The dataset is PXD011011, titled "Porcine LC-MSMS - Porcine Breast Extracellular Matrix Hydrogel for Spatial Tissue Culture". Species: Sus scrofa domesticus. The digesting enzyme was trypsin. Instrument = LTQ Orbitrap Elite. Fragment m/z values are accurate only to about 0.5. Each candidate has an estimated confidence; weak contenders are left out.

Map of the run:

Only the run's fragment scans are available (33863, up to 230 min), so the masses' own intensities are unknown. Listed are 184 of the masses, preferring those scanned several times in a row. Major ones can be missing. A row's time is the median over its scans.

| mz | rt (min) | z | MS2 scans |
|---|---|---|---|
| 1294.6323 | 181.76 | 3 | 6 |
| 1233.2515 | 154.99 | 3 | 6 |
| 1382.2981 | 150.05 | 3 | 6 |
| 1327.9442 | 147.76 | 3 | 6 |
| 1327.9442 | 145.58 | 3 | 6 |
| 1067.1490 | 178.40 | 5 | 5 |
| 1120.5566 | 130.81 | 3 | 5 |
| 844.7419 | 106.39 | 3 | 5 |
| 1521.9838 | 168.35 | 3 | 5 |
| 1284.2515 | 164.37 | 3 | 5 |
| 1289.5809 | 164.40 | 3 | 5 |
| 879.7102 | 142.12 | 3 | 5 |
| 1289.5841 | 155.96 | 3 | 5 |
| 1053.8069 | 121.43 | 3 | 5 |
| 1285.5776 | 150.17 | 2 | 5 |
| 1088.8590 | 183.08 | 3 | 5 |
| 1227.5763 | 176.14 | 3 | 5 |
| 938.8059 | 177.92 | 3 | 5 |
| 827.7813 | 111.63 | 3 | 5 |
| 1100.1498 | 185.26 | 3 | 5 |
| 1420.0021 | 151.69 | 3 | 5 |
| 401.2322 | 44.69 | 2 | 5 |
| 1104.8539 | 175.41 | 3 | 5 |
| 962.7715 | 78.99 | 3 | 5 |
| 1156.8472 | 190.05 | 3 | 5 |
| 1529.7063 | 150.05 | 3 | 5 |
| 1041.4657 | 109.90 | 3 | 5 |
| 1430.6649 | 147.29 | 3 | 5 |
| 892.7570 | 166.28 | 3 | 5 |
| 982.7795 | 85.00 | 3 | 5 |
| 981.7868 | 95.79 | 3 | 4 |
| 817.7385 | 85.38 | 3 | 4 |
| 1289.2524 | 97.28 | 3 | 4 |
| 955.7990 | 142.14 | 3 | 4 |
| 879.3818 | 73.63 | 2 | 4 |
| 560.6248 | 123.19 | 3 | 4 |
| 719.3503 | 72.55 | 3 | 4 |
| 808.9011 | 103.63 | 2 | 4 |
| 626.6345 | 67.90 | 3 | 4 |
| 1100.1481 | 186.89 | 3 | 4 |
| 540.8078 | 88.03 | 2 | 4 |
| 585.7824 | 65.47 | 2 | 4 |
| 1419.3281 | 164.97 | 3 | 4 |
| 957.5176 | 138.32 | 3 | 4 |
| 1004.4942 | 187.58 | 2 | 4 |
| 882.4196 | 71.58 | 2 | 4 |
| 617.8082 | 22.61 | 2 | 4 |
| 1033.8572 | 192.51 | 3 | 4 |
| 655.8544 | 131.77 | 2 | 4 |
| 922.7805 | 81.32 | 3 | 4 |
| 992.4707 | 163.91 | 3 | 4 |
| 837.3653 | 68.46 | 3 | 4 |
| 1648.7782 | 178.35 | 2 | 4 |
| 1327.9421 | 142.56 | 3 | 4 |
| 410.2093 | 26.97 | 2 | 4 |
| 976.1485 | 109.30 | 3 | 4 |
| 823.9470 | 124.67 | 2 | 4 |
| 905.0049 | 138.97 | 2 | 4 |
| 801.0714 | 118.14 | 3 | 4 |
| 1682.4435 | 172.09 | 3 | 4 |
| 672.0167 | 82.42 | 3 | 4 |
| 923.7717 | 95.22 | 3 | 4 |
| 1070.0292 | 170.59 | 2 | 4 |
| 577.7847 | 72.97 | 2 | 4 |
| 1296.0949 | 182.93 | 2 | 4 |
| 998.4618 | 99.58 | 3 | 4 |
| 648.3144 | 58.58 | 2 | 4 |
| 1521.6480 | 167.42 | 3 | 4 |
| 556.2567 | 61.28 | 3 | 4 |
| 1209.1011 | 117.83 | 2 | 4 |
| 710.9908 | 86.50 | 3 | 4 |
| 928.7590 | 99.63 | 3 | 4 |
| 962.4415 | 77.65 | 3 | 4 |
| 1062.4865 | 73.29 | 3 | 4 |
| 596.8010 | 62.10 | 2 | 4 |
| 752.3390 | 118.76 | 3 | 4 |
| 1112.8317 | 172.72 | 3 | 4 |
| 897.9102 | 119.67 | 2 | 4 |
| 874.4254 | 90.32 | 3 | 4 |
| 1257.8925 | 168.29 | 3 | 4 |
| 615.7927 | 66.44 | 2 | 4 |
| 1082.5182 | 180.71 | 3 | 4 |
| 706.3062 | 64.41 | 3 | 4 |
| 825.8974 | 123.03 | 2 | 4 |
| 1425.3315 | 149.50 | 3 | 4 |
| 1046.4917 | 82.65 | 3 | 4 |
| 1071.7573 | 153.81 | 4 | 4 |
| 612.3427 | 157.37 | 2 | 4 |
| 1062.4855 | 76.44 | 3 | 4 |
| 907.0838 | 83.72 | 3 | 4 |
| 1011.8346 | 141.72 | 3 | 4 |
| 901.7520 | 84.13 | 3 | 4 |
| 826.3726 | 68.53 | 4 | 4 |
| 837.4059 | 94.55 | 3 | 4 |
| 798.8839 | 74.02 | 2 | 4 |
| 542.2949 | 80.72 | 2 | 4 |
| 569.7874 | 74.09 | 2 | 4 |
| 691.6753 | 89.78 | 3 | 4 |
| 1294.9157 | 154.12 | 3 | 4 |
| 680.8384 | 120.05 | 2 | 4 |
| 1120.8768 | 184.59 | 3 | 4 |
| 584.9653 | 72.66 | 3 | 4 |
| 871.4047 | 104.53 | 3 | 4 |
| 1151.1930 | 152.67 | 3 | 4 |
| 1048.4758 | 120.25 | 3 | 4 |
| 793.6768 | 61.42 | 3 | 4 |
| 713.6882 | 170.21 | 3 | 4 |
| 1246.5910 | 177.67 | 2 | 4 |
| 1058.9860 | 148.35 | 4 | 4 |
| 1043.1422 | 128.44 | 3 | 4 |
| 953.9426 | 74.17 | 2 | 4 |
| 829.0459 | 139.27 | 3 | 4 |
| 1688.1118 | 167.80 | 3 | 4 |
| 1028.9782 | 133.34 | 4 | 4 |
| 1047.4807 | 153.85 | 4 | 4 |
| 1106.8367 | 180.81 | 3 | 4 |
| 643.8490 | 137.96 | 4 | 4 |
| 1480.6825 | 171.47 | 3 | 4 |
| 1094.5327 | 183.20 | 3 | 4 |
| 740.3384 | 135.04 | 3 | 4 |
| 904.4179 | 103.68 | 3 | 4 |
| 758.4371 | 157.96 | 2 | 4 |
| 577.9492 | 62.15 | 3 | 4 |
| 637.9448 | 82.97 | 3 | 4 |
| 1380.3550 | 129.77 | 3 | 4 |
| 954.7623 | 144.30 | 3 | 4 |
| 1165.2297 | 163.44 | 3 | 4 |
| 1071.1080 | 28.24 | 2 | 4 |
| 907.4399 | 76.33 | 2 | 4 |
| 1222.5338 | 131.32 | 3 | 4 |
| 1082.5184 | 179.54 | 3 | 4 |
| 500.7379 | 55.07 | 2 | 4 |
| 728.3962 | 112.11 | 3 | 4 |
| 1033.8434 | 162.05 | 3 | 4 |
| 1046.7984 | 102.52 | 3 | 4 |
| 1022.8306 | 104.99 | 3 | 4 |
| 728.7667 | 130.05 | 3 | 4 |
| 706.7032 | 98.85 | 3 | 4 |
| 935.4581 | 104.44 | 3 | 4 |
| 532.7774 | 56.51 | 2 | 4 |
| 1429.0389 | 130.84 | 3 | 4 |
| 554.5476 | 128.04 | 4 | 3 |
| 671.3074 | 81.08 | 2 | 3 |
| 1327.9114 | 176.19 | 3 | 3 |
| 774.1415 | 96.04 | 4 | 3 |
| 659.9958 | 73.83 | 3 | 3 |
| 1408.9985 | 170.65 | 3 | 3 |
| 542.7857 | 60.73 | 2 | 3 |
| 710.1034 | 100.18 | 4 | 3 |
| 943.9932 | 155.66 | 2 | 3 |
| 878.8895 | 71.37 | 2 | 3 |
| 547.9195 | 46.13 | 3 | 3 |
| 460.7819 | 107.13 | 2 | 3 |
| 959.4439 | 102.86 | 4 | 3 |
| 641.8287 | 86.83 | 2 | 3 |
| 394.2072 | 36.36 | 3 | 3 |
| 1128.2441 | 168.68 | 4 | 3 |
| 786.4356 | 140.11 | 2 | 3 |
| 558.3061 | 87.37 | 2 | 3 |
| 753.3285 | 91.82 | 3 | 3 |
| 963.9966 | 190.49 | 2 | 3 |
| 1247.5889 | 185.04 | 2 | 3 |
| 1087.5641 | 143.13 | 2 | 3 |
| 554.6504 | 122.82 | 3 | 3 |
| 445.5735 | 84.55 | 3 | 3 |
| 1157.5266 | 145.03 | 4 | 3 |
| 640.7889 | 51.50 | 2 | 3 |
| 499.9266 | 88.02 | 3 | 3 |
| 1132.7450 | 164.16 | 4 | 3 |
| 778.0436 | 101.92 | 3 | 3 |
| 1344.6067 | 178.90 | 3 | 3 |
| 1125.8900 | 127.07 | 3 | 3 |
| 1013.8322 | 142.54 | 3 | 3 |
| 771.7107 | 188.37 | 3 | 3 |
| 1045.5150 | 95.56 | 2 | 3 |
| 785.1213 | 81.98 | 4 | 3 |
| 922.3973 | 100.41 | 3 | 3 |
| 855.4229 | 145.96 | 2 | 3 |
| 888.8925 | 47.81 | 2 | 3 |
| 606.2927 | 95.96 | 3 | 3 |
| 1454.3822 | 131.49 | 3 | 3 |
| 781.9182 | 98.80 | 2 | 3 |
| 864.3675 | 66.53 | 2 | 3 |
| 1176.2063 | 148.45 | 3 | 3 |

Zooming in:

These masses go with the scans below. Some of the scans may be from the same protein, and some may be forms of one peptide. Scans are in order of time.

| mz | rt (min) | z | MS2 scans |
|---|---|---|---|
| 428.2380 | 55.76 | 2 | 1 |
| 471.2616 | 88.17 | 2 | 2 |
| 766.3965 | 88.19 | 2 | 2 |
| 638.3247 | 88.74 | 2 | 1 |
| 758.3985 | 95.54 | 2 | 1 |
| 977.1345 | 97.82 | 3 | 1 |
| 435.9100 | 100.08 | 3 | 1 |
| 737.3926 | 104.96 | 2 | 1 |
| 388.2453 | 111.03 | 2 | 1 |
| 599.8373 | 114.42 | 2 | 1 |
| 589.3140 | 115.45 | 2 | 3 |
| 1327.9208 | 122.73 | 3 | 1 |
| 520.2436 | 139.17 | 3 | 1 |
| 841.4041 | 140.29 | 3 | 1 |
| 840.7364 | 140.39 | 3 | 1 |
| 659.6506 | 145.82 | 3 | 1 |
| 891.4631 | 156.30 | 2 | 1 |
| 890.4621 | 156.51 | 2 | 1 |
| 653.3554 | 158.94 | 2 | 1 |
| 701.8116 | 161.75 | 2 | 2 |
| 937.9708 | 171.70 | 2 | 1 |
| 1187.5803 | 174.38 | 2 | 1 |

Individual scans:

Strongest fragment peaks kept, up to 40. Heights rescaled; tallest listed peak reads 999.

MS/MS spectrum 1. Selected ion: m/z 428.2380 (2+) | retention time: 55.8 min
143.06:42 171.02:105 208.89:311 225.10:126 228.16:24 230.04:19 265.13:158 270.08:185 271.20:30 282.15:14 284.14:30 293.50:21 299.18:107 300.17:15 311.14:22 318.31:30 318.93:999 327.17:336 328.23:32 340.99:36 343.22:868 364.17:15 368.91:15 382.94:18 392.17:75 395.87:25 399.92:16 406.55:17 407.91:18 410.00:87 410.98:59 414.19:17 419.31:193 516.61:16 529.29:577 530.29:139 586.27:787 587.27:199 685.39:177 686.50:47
ID: GLVGPP[+15.9949]GSR (likely)
Protein: Collagen type V alpha 2 chain (COL5A2, A0A8D0XNT6), if the peptide is right
Interpreted peaks:
* 318.93 = y3
* 529.29 = y5
* 265.13 = y5^2
* 586.27 = y6
* 685.39 = y7
* 343.22 = y7^2
* 171.02 = b2
* 270.08 = b3
* 327.17 = b4
* 143.06 = a2
* 299.18 = a4
* 419.31 = p-H2O^2
* 530.29 = y5 iso1
* 587.27 = y6 iso1
* 686.50 = y7 iso1

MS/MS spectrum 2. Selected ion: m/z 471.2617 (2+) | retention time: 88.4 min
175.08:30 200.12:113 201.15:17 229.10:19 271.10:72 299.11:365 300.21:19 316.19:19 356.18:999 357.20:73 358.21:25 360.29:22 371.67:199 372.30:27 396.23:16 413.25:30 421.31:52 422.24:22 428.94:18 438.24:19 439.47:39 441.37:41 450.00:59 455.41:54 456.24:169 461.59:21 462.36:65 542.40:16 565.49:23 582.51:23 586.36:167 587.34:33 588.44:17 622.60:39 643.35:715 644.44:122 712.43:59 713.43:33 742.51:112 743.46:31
ID: none found

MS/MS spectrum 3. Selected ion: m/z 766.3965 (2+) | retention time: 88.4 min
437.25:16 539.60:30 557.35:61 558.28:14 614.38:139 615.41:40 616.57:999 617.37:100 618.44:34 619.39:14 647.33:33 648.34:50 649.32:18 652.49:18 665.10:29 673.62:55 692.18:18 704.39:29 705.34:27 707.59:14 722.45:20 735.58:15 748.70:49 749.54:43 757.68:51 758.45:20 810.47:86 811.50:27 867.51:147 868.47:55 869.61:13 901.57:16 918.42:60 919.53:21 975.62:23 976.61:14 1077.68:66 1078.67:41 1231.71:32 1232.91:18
ID: EGNPGPLGPVGP[+15.9949]P[+15.9949]GVR (unlikely)
Protein: Collagen type V alpha 2 chain (COL5A2, A0A8D0XNT6), if the peptide is right
Interpreted peaks:
* 557.35 = y5
* 614.38 = y6
* 810.47 = y8
* 867.51 = y9
* 1077.68 = y11
* 1231.71 = y13
* 616.57 = y13^2
* 673.62 = y14^2
* 722.45 = b8
* 918.42 = b10
* 975.62 = b11
* 437.25 = b5-H2O
* 647.33 = b7-H2O
* 648.34 = b7-NH3
* 704.39 = b8-H2O
* 558.28 = y5 iso1
* 615.41 = y6 iso1
* 649.32 = b7-NH3 iso1
* 811.50 = y8 iso1
* 868.47 = y9 iso1
* 919.53 = b10 iso1
* 976.61 = b11 iso1
* 1078.67 = y11 iso1

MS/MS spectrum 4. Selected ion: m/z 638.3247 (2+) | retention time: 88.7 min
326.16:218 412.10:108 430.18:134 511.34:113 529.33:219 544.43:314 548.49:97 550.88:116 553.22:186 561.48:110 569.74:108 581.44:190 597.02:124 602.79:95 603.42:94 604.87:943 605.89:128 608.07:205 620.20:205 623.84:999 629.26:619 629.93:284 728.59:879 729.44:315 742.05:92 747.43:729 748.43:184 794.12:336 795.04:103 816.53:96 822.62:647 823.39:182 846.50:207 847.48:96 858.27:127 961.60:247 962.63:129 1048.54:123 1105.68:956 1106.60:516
ID: AVGSDVDADVLSK (confident)
Protein: Collagen alpha-2(VI) chain (A0A480W6C8)
Interpreted peaks:
* 561.48 = y5
* 747.43 = y7
* 846.50 = y8
* 961.60 = y9
* 1048.54 = y10
* 1105.68 = y11
* 553.22 = y11^2
* 602.79 = y12^2
* 430.18 = b5
* 529.33 = b6
* 511.34 = b6-H2O
* 629.26 = p-H2O^2
* 748.43 = y7 iso1
* 847.48 = y8 iso1
* 962.63 = y9 iso1
* 1106.60 = y11 iso1

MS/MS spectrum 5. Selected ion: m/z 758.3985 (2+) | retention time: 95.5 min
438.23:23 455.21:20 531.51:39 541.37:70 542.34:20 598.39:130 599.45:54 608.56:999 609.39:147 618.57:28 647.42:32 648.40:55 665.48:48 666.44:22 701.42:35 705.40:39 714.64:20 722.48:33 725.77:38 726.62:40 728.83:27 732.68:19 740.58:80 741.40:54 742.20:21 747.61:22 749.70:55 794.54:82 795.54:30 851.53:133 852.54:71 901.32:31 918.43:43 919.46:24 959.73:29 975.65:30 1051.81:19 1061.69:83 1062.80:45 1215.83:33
ID: EGNPGPLGPVGPP[+15.9949]GVR (unlikely)
Protein: Collagen type V alpha 2 chain (COL5A2, A0A8D0XNT6), if the peptide is right
Interpreted peaks:
* 541.37 = y5
* 598.39 = y6
* 794.54 = y8
* 851.53 = y9
* 1061.69 = y11
* 531.51 = y11^2
* 1215.83 = y13
* 608.56 = y13^2
* 455.21 = b5
* 722.48 = b8
* 918.43 = b10
* 975.65 = b11
* 438.23 = b5-NH3
* 647.42 = b7-H2O
* 648.40 = b7-NH3
* 705.40 = b8-NH3
* 542.34 = y5 iso1
* 599.45 = y6 iso1
* 795.54 = y8 iso1
* 852.54 = y9 iso1
* 919.46 = b10 iso1
* 1062.80 = y11 iso1

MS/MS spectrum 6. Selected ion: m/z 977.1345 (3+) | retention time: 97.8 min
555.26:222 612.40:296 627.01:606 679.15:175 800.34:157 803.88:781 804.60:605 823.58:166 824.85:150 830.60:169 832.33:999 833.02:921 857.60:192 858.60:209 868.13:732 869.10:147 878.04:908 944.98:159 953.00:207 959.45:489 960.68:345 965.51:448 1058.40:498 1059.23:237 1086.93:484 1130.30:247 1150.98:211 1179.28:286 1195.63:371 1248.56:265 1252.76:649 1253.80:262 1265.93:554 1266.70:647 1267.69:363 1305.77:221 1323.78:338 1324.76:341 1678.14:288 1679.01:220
ID: GPTGSP[+15.9949]GTSGPP[+15.9949]GLAGPP[+15.9949]GSP[+15.9949]GPQGSTGPP[+15.9949]GIR (unlikely)
Protein: Collagen type V alpha 2 chain (COL5A2, A0A8D0XNT6), if the peptide is right
Interpreted peaks:
* 612.40 = y6
* 857.60 = y9
* 1252.76 = y13
* 627.01 = y13^2
* 803.88 = y17^2
* 832.33 = y18^2
* 868.13 = y19^2
* 953.00 = y21^2
* 1058.40 = y23^2
* 1086.93 = y24^2
* 1130.30 = y25^2
* 1265.93 = y28^2
* 1195.63 = b14
* 1266.70 = b15
* 1323.78 = b16
* 823.58 = y18-H2O^2
* 1305.77 = b16-H2O
* 830.60 = b20-H2O^2
* 1179.28 = b28-H2O^2
* 1253.80 = y13 iso1
* 1267.69 = b15 iso1
* 1324.76 = b16 iso1

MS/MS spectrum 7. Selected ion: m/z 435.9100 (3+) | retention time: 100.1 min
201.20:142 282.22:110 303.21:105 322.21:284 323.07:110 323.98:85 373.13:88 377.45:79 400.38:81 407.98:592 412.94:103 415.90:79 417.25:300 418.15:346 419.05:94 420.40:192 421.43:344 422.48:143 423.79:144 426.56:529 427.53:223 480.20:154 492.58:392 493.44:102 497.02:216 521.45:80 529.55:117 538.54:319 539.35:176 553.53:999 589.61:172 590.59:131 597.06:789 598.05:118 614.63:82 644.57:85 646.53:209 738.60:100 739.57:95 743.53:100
ID: KISLGDEAAVFR (confident)
Protein: Collagen alpha-2(VI) chain (A0A480W6C8)
Interpreted peaks:
* 322.21 = y2
* 421.43 = y3
* 492.58 = y4
* 589.61 = y11^2
* 614.63 = b6
* 743.53 = b7
* 407.98 = b8^2
* 493.44 = y4 iso1

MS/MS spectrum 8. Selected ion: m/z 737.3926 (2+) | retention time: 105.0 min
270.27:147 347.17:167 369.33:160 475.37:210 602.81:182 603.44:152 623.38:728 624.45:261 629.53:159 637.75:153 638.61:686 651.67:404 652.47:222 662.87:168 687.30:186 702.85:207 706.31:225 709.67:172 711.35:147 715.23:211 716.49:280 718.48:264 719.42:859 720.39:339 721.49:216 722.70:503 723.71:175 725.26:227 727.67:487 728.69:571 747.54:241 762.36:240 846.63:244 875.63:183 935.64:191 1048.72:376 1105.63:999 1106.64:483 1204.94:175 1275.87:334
Relative to scan 4, the neutral mass is about 198.14 Da heavier. Recurring here: that scan's y7, y8, y10 and y11. Moved by the same mass: scan 4's b6 to 727.67 (b8 here).
ID: VVAVGSDVDADVLSK (confident)
Protein: Collagen alpha-2(VI) chain (A0A480W6C8)
Interpreted peaks:
* 347.17 = y3
* 747.54 = y7
* 846.63 = y8
* 1048.72 = y10
* 1105.63 = y11
* 1204.94 = y12
* 1275.87 = y13
* 638.61 = y13^2
* 270.27 = b3
* 369.33 = b4
* 727.67 = b8
* 629.53 = y13-H2O^2
* 709.67 = b8-H2O
* 728.69 = p-H2O^2
* 1106.64 = y11 iso1

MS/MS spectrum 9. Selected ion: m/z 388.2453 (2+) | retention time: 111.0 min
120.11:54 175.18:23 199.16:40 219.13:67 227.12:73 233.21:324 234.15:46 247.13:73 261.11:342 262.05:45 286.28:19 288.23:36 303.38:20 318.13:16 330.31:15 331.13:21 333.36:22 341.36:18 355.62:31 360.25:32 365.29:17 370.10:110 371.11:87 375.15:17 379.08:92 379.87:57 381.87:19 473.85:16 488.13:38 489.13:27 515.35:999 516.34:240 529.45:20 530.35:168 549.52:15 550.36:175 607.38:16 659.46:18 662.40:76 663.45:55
ID: LFGGLLR (probable)
Interpreted peaks:
* 175.18 = y1
* 288.23 = y2
* 515.35 = y5
* 662.40 = y6
* 261.11 = b2
* 233.21 = a2
* 379.08 = p-H2O^2
* 120.11 = immonium F
* 516.34 = y5 iso1

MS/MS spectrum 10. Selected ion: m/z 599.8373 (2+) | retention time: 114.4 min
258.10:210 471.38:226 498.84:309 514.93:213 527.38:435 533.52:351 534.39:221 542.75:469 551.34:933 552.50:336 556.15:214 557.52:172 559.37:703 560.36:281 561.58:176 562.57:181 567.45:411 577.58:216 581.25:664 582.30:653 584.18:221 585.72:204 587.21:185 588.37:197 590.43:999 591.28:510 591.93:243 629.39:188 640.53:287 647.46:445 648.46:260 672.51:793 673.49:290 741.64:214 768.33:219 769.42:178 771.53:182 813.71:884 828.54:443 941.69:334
ID: WALGVIGAQAGR (confident)
Protein: Tripartite motif-containing protein 72 (MG53, A0A1W6R2B4)
Interpreted peaks:
* 559.37 = y6
* 672.51 = y7
* 771.53 = y8
* 828.54 = y9
* 941.69 = y10
* 471.38 = y10^2
* 258.10 = b2
* 527.38 = b5
* 640.53 = b6
* 560.36 = y6 iso1
* 673.49 = y7 iso1

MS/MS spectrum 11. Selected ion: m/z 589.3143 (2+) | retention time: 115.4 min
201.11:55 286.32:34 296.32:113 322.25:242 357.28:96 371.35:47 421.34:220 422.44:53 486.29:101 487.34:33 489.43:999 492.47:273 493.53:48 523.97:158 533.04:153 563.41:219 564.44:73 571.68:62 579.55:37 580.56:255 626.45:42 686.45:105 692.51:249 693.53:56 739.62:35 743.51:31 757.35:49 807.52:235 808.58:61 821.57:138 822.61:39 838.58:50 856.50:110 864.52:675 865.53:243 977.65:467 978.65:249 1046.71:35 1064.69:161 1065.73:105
Relative to scan 7, this peptide measures about 128.09 Da lighter. The peaks in common include that scan's y2, y3 and y4. Moved by the same mass: that scan's b6 to 486.29 (b5 here).
ID: ISLGDEAAVFR (confident)
Protein: Collagen alpha-2(VI) chain (A0A480W6C8)
Interpreted peaks:
* 322.25 = y2
* 421.34 = y3
* 492.47 = y4
* 563.41 = y5
* 692.51 = y6
* 807.52 = y7
* 864.52 = y8
* 977.65 = y9
* 489.43 = y9^2
* 1064.69 = y10
* 533.04 = y10^2
* 201.11 = b2
* 371.35 = b4
* 486.29 = b5
* 686.45 = b7
* 757.35 = b8
* 856.50 = b9
* 1046.71 = y10-H2O
* 523.97 = y10-H2O^2
* 296.32 = b3-H2O
* 838.58 = b9-H2O
* 286.32 = a3
* 580.56 = p-H2O^2
* 422.44 = y3 iso1
* 487.34 = b5 iso1
* 493.53 = y4 iso1
* 564.44 = y5 iso1
* 693.53 = y6 iso1
* 808.58 = y7 iso1
* 865.53 = y8 iso1
* 978.65 = y9 iso1
* 1065.73 = y10 iso1

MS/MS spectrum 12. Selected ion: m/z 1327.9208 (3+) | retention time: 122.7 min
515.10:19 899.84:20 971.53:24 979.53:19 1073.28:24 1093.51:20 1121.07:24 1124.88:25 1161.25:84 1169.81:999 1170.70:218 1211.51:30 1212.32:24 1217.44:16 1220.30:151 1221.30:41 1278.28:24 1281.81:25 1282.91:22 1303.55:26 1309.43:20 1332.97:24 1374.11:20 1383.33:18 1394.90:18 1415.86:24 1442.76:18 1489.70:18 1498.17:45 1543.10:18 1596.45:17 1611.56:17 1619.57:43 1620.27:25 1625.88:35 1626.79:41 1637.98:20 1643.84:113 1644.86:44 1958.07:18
ID: IQC[+57.0215]QDVLEC[+57.0215]ADPITPPGEC[+57.0215]C[+57.0215]PVC[+57.0215]PHTTGGGNTNIGR selected as M+1 (probable)
Protein: Collagen type V alpha 2 chain (COL5A2, A0A8D0XNT6)
Interpreted peaks:
* 1281.81 = y13
* 1637.98 = y16
* 899.84 = y17^2
* 1958.07 = y18
* 1121.07 = y21^2
* 1169.81 = y22^2
* 1220.30 = y23^2
* 1498.17 = y28^2
* 1619.57 = y30^2
* 1643.84 = b14
* 1626.79 = b14-NH3
* 1282.91 = y13 iso1
* 1644.86 = b14 iso1

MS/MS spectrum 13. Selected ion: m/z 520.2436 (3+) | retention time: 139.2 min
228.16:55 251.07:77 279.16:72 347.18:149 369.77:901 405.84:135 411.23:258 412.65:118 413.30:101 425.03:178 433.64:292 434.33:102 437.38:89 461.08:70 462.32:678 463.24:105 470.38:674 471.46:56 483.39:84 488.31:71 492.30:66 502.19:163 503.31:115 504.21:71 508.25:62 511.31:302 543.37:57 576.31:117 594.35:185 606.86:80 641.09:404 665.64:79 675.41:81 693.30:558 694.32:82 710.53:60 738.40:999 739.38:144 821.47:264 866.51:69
ID: DYDSLVQPGFFDR (confident)
Protein: Collagen alpha-2(VI) chain (A0A480W6C8)
Interpreted peaks:
* 437.38 = y3
* 738.40 = y6
* 369.77 = y6^2
* 866.51 = y7
* 433.64 = y7^2
* 483.39 = y8^2
* 641.09 = y11^2
* 279.16 = b2
* 594.35 = b5
* 347.18 = b6^2
* 821.47 = b7
* 411.23 = b7^2
* 488.31 = b9^2
* 576.31 = b5-H2O
* 675.41 = b6-H2O
* 251.07 = a2
* 693.30 = b6 or b12^2
* 739.38 = y6 iso1

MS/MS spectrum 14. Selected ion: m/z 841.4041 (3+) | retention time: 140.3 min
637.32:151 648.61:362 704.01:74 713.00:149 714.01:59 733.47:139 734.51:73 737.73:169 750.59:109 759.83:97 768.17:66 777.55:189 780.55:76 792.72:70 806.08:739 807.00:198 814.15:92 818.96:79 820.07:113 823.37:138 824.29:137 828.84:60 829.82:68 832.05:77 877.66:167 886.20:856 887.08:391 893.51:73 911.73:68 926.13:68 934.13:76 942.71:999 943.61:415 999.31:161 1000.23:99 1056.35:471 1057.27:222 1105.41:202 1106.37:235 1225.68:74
ID: FYVNLLC[+57.0215]GEEPGSEAALHFNPR selected as M+2 (probable)
Protein: Galectin (A0A8D0XN65)
Interpreted peaks:
* 648.61 = y12^2
* 713.00 = y13^2
* 777.55 = y14^2
* 806.08 = y15^2
* 886.20 = y16^2
* 942.71 = y17^2
* 999.31 = y18^2
* 1056.35 = y19^2
* 1105.41 = y20^2
* 737.73 = y20^3
* 637.32 = b5
* 750.59 = b6
* 1225.68 = b10
* 926.13 = b17^2
* 704.01 = y13-H2O^2
* 733.47 = b6-NH3
* 893.51 = b7-NH3
* 734.51 = b6-NH3 iso1

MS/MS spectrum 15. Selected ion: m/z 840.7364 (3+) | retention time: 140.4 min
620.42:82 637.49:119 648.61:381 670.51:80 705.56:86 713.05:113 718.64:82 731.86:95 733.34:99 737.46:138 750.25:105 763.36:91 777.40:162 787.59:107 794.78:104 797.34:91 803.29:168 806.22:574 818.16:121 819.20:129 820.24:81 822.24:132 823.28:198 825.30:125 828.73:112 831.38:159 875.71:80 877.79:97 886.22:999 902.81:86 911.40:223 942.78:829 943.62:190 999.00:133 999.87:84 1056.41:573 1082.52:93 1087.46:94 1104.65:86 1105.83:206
ID: FYVNLLC[+57.0215]GEEPGSEAALHFNPR (probable)
Protein: Galectin (A0A8D0XN65)
Interpreted peaks:
* 670.51 = y5
* 648.61 = y12^2
* 713.05 = y13^2
* 777.40 = y14^2
* 806.22 = y15^2
* 886.22 = y16^2
* 942.78 = y17^2
* 999.00 = y18^2
* 1056.41 = y19^2
* 1105.83 = y20^2
* 637.49 = b5

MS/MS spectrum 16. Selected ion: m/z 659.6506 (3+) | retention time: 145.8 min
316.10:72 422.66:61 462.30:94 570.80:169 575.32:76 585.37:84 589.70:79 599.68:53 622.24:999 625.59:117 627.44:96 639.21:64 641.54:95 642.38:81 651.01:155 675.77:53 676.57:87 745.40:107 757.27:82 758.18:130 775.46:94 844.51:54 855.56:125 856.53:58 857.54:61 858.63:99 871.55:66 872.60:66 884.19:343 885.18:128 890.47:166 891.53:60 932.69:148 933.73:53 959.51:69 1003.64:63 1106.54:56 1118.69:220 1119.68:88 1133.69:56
ID: LPGPVYPFFDVC[+57.0215]WHDK (confident)
Protein: Tripartite motif-containing protein 72 (MG53, A0A1W6R2B4)
Interpreted peaks:
* 585.37 = y4
* 745.40 = y5
* 844.51 = y6
* 959.51 = y7
* 1106.54 = y8
* 675.77 = y10^2
* 757.27 = y11^2
* 855.56 = y13^2
* 570.80 = y13^3
* 884.19 = y14^2
* 932.69 = y15^2
* 622.24 = y15^3
* 871.55 = b8
* 1133.69 = b10
* 858.63 = b14^2
* 627.44 = b6 or y9^2

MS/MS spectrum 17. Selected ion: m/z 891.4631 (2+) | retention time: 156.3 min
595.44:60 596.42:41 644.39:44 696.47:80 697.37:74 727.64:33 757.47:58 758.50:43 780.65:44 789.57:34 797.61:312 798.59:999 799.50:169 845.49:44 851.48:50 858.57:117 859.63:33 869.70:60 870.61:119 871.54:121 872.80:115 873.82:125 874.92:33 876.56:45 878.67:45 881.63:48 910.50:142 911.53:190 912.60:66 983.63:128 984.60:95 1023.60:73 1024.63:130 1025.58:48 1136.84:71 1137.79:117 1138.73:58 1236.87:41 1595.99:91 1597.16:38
ID: GQPFDVLLITTDEGFK selected as M+2 (probable)
Protein: Galectin (A0A8D0XN65)
Interpreted peaks:
* 595.44 = y5
* 696.47 = y6
* 797.61 = y7
* 910.50 = y8
* 1023.60 = y9
* 1136.84 = y10
* 644.39 = b6
* 757.47 = b7
* 870.61 = b8
* 983.63 = b9
* 881.63 = p-H2O^2
* 984.60 = b9 iso1

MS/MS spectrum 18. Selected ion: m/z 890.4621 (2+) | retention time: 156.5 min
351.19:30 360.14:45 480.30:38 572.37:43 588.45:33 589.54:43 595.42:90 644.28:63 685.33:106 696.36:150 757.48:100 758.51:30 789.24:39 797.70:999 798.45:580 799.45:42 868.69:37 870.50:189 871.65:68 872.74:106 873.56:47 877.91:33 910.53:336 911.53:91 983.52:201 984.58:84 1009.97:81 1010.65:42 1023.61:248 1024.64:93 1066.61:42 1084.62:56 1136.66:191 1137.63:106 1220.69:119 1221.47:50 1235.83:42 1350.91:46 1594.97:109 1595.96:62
ID: GQPFDVLLITTDEGFK (confident)
Protein: Galectin (A0A8D0XN65)
Interpreted peaks:
* 351.19 = y3
* 480.30 = y4
* 595.42 = y5
* 696.36 = y6
* 910.53 = y8
* 1023.61 = y9
* 1136.66 = y10
* 1235.83 = y11
* 1350.91 = y12
* 1594.97 = y14
* 797.70 = y14^2
* 644.28 = b6
* 757.48 = b7
* 870.50 = b8
* 983.52 = b9
* 1084.62 = b10
* 1066.61 = b10-H2O
* 758.51 = b7 iso1
* 871.65 = b8 iso1
* 911.53 = y8 iso1
* 984.58 = b9 iso1
* 1024.64 = y9 iso1
* 1137.63 = y10 iso1
* 1595.96 = y14 iso1

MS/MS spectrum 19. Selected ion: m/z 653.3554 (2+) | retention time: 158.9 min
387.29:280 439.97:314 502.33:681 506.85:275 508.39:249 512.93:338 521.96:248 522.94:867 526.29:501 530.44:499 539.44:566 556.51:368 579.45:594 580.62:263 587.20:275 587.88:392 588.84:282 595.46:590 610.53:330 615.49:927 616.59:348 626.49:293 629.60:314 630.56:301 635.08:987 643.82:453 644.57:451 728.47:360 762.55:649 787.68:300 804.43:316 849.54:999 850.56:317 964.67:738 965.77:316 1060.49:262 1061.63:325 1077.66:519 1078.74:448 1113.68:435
ID: EVLDSFLDLVR (confident)
Protein: Amino acid transporter (SLC1A5, F1RM08)
Interpreted peaks:
* 387.29 = y3
* 502.33 = y4
* 615.49 = y5
* 762.55 = y6
* 849.54 = y7
* 964.67 = y8
* 1077.66 = y9
* 539.44 = y9^2
* 804.43 = b7
* 526.29 = b5-H2O
* 1113.68 = b10-H2O
* 644.57 = p-H2O^2
* 616.59 = y5 iso1
* 850.56 = y7 iso1
* 965.77 = y8 iso1
* 1078.74 = y9 iso1

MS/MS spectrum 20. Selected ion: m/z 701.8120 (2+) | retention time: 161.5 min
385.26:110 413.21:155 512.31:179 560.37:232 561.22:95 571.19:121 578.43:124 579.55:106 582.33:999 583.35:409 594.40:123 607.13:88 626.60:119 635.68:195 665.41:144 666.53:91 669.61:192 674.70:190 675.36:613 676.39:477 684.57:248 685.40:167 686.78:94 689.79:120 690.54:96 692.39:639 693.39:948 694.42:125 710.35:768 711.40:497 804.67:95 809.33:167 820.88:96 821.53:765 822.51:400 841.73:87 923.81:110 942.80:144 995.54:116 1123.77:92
Relative to scan 13, this peptide measures about 156.10 Da lighter. Shared peaks include scan 13's b5 and b7. Shifted by that mass: that scan's y6 to 582.33 (y5 here), y7 to 710.35 (y6 here).
ID: DYDSLVQPGFFD (likely)
Protein: Collagen alpha-2(VI) chain (A0A480W6C8), if the peptide is right
Interpreted peaks:
* 582.33 = y5
* 710.35 = y6
* 809.33 = y7
* 594.40 = b5
* 821.53 = b7
* 675.36 = b6-H2O
* 583.35 = y5 iso1
* 822.51 = b7 iso1

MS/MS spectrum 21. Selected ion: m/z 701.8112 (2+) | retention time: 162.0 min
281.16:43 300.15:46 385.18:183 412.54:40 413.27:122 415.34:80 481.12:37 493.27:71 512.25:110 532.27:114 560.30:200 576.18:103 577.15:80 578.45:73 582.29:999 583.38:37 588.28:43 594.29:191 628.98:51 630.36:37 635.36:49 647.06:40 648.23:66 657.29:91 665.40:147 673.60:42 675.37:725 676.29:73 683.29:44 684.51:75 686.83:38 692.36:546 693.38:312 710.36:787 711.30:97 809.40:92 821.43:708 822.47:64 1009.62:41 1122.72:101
Against scan 13, this peptide measures about 156.10 Da lighter. Recurring here: that scan's b5 and b7. Shifted by that mass: that scan's y3 to 281.16 (y2 here), y6 to 582.29 (y5 here), y7 to 710.36 (y6 here).
ID: DYDSLVQPGFFD (confident)
Protein: Collagen alpha-2(VI) chain (A0A480W6C8)
Interpreted peaks:
* 281.16 = y2
* 582.29 = y5
* 710.36 = y6
* 809.40 = y7
* 1009.62 = y9
* 481.12 = b4
* 594.29 = b5
* 821.43 = b7
* 1122.72 = b10
* 576.18 = b5-H2O
* 675.37 = b6-H2O
* 665.40 = a6
* 583.38 = y5 iso1
* 676.29 = b6-H2O iso1
* 711.30 = y6 iso1
* 822.47 = b7 iso1

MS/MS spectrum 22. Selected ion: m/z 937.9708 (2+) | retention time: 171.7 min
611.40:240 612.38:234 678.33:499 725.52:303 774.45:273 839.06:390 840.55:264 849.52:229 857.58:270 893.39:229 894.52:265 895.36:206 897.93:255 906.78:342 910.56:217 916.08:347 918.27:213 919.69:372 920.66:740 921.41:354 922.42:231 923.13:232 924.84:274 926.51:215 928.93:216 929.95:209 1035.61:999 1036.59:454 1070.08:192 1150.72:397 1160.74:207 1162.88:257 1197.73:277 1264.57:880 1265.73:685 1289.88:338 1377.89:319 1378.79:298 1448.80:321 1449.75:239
ID: VDIVAINDPFIDLHYM (probable)
Protein: Glyceraldehyde-3-phosphate dehydrogenase (GAPDH, P00355)
Interpreted peaks:
* 678.33 = y5
* 1035.61 = y8
* 1150.72 = y9
* 1264.57 = y10
* 1377.89 = y11
* 1448.80 = y12
* 611.40 = b6
* 725.52 = b7
* 840.55 = b8
* 1197.73 = b11
* 774.45 = y13^2 or y6-NH3
* 928.93 = p-H2O^2
* 1036.59 = y8 iso1
* 1265.73 = y10 iso1
* 1378.79 = y11 iso1
* 1449.75 = y12 iso1

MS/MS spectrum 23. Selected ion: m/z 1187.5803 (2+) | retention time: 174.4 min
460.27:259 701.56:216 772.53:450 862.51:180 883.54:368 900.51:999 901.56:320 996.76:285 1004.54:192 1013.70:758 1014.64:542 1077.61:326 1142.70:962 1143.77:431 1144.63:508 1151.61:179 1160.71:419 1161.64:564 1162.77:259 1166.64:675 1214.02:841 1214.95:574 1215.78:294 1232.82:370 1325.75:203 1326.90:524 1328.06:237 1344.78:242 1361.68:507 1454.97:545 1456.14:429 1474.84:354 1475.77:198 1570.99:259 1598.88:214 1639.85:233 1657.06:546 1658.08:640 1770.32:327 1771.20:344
ID: EGDSTDLSDQIAELQAQIAELK (confident)
Protein: Myosin-9 (A0A480QL86)
Interpreted peaks:
* 460.27 = y4
* 701.56 = y6
* 772.53 = y7
* 900.51 = y8
* 1013.70 = y9
* 1142.70 = y10
* 1214.02 = y11
* 1326.90 = y12
* 1454.97 = y13
* 1657.06 = y15
* 1770.32 = y16
* 1161.64 = b11
* 1232.82 = b12
* 1361.68 = b13
* 1474.84 = b14
* 996.76 = y9-NH3
* 1639.85 = y15-NH3
* 1344.78 = b13-NH3
* 901.56 = y8 iso1
* 1014.64 = y9 iso1
* 1143.77 = y10 iso1
* 1162.77 = b11 iso1
* 1214.95 = y11 iso1
* 1328.06 = y12 iso1
* 1456.14 = y13 iso1
* 1475.77 = b14 iso1
* 1658.08 = y15 iso1
* 1771.20 = y16 iso1

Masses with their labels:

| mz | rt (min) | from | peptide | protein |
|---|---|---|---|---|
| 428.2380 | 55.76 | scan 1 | GLVGPP[+15.9949]GSR (uncertain) | COL5A2, if the peptide is right |
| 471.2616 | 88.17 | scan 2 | no label | - |
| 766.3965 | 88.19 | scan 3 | EGNPGPLGPVGP[+15.9949]P[+15.9949]GVR (only a guess) | COL5A2, if the peptide is right |
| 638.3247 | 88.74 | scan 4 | AVGSDVDADVLSK | Collagen alpha-2(VI) chain (A0A480W6C8) |
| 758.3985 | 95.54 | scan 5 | EGNPGPLGPVGPP[+15.9949]GVR (only a guess) | COL5A2, if the peptide is right |
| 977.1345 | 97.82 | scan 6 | GPTGSP[+15.9949]GTSGPP[+15.9949]GLAGPP[+15.9949]GSP[+15.9949]GPQGSTGPP[+15.9949]GIR (only a guess) | COL5A2, if the peptide is right |
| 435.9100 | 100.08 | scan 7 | KISLGDEAAVFR | Collagen alpha-2(VI) chain (A0A480W6C8) |
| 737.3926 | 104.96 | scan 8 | VVAVGSDVDADVLSK | Collagen alpha-2(VI) chain (A0A480W6C8) |
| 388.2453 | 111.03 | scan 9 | LFGGLLR | - |
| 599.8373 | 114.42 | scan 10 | WALGVIGAQAGR | MG53 |
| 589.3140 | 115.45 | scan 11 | ISLGDEAAVFR | Collagen alpha-2(VI) chain (A0A480W6C8) |
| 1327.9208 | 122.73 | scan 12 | IQC[+57.0215]QDVLEC[+57.0215]ADPITPPGEC[+57.0215]C[+57.0215]PVC[+57.0215]PHTTGGGNTNIGR selected as M+1 | COL5A2 |
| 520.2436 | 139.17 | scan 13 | DYDSLVQPGFFDR | Collagen alpha-2(VI) chain (A0A480W6C8) |
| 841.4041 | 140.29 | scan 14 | FYVNLLC[+57.0215]GEEPGSEAALHFNPR selected as M+2 | Galectin (A0A8D0XN65) |
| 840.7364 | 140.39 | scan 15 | FYVNLLC[+57.0215]GEEPGSEAALHFNPR | Galectin (A0A8D0XN65) |
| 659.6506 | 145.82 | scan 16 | LPGPVYPFFDVC[+57.0215]WHDK | MG53 |
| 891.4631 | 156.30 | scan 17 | GQPFDVLLITTDEGFK selected as M+2 | Galectin (A0A8D0XN65) |
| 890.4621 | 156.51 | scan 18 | GQPFDVLLITTDEGFK | Galectin (A0A8D0XN65) |
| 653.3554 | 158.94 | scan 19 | EVLDSFLDLVR | SLC1A5 |
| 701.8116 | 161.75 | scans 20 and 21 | DYDSLVQPGFFD | Collagen alpha-2(VI) chain (A0A480W6C8) |
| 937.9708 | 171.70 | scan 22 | VDIVAINDPFIDLHYM | GAPDH |
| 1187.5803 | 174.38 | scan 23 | EGDSTDLSDQIAELQAQIAELK | Myosin-9 (A0A480QL86) |

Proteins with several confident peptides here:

- Scans 4, 7, 8, 11, 13 and 21: 6 peptides of Collagen alpha-2(VI) chain (A0A480W6C8). These scans cover residues 981-1006 and 1009-1021 of its 1027 residues. Scan 20 may belong here too.
- Scans 10 and 16: 2 peptides of Tripartite motif-containing protein 72 (MG53, A0A1W6R2B4). These scans cover residues 357-368 and 445-460 of its 478 residues.
- Scans 14, 15, 17 and 18: 2 peptides of Galectin (A0A8D0XN65). These scans cover residues 158-179 and 209-224 of its 355 residues.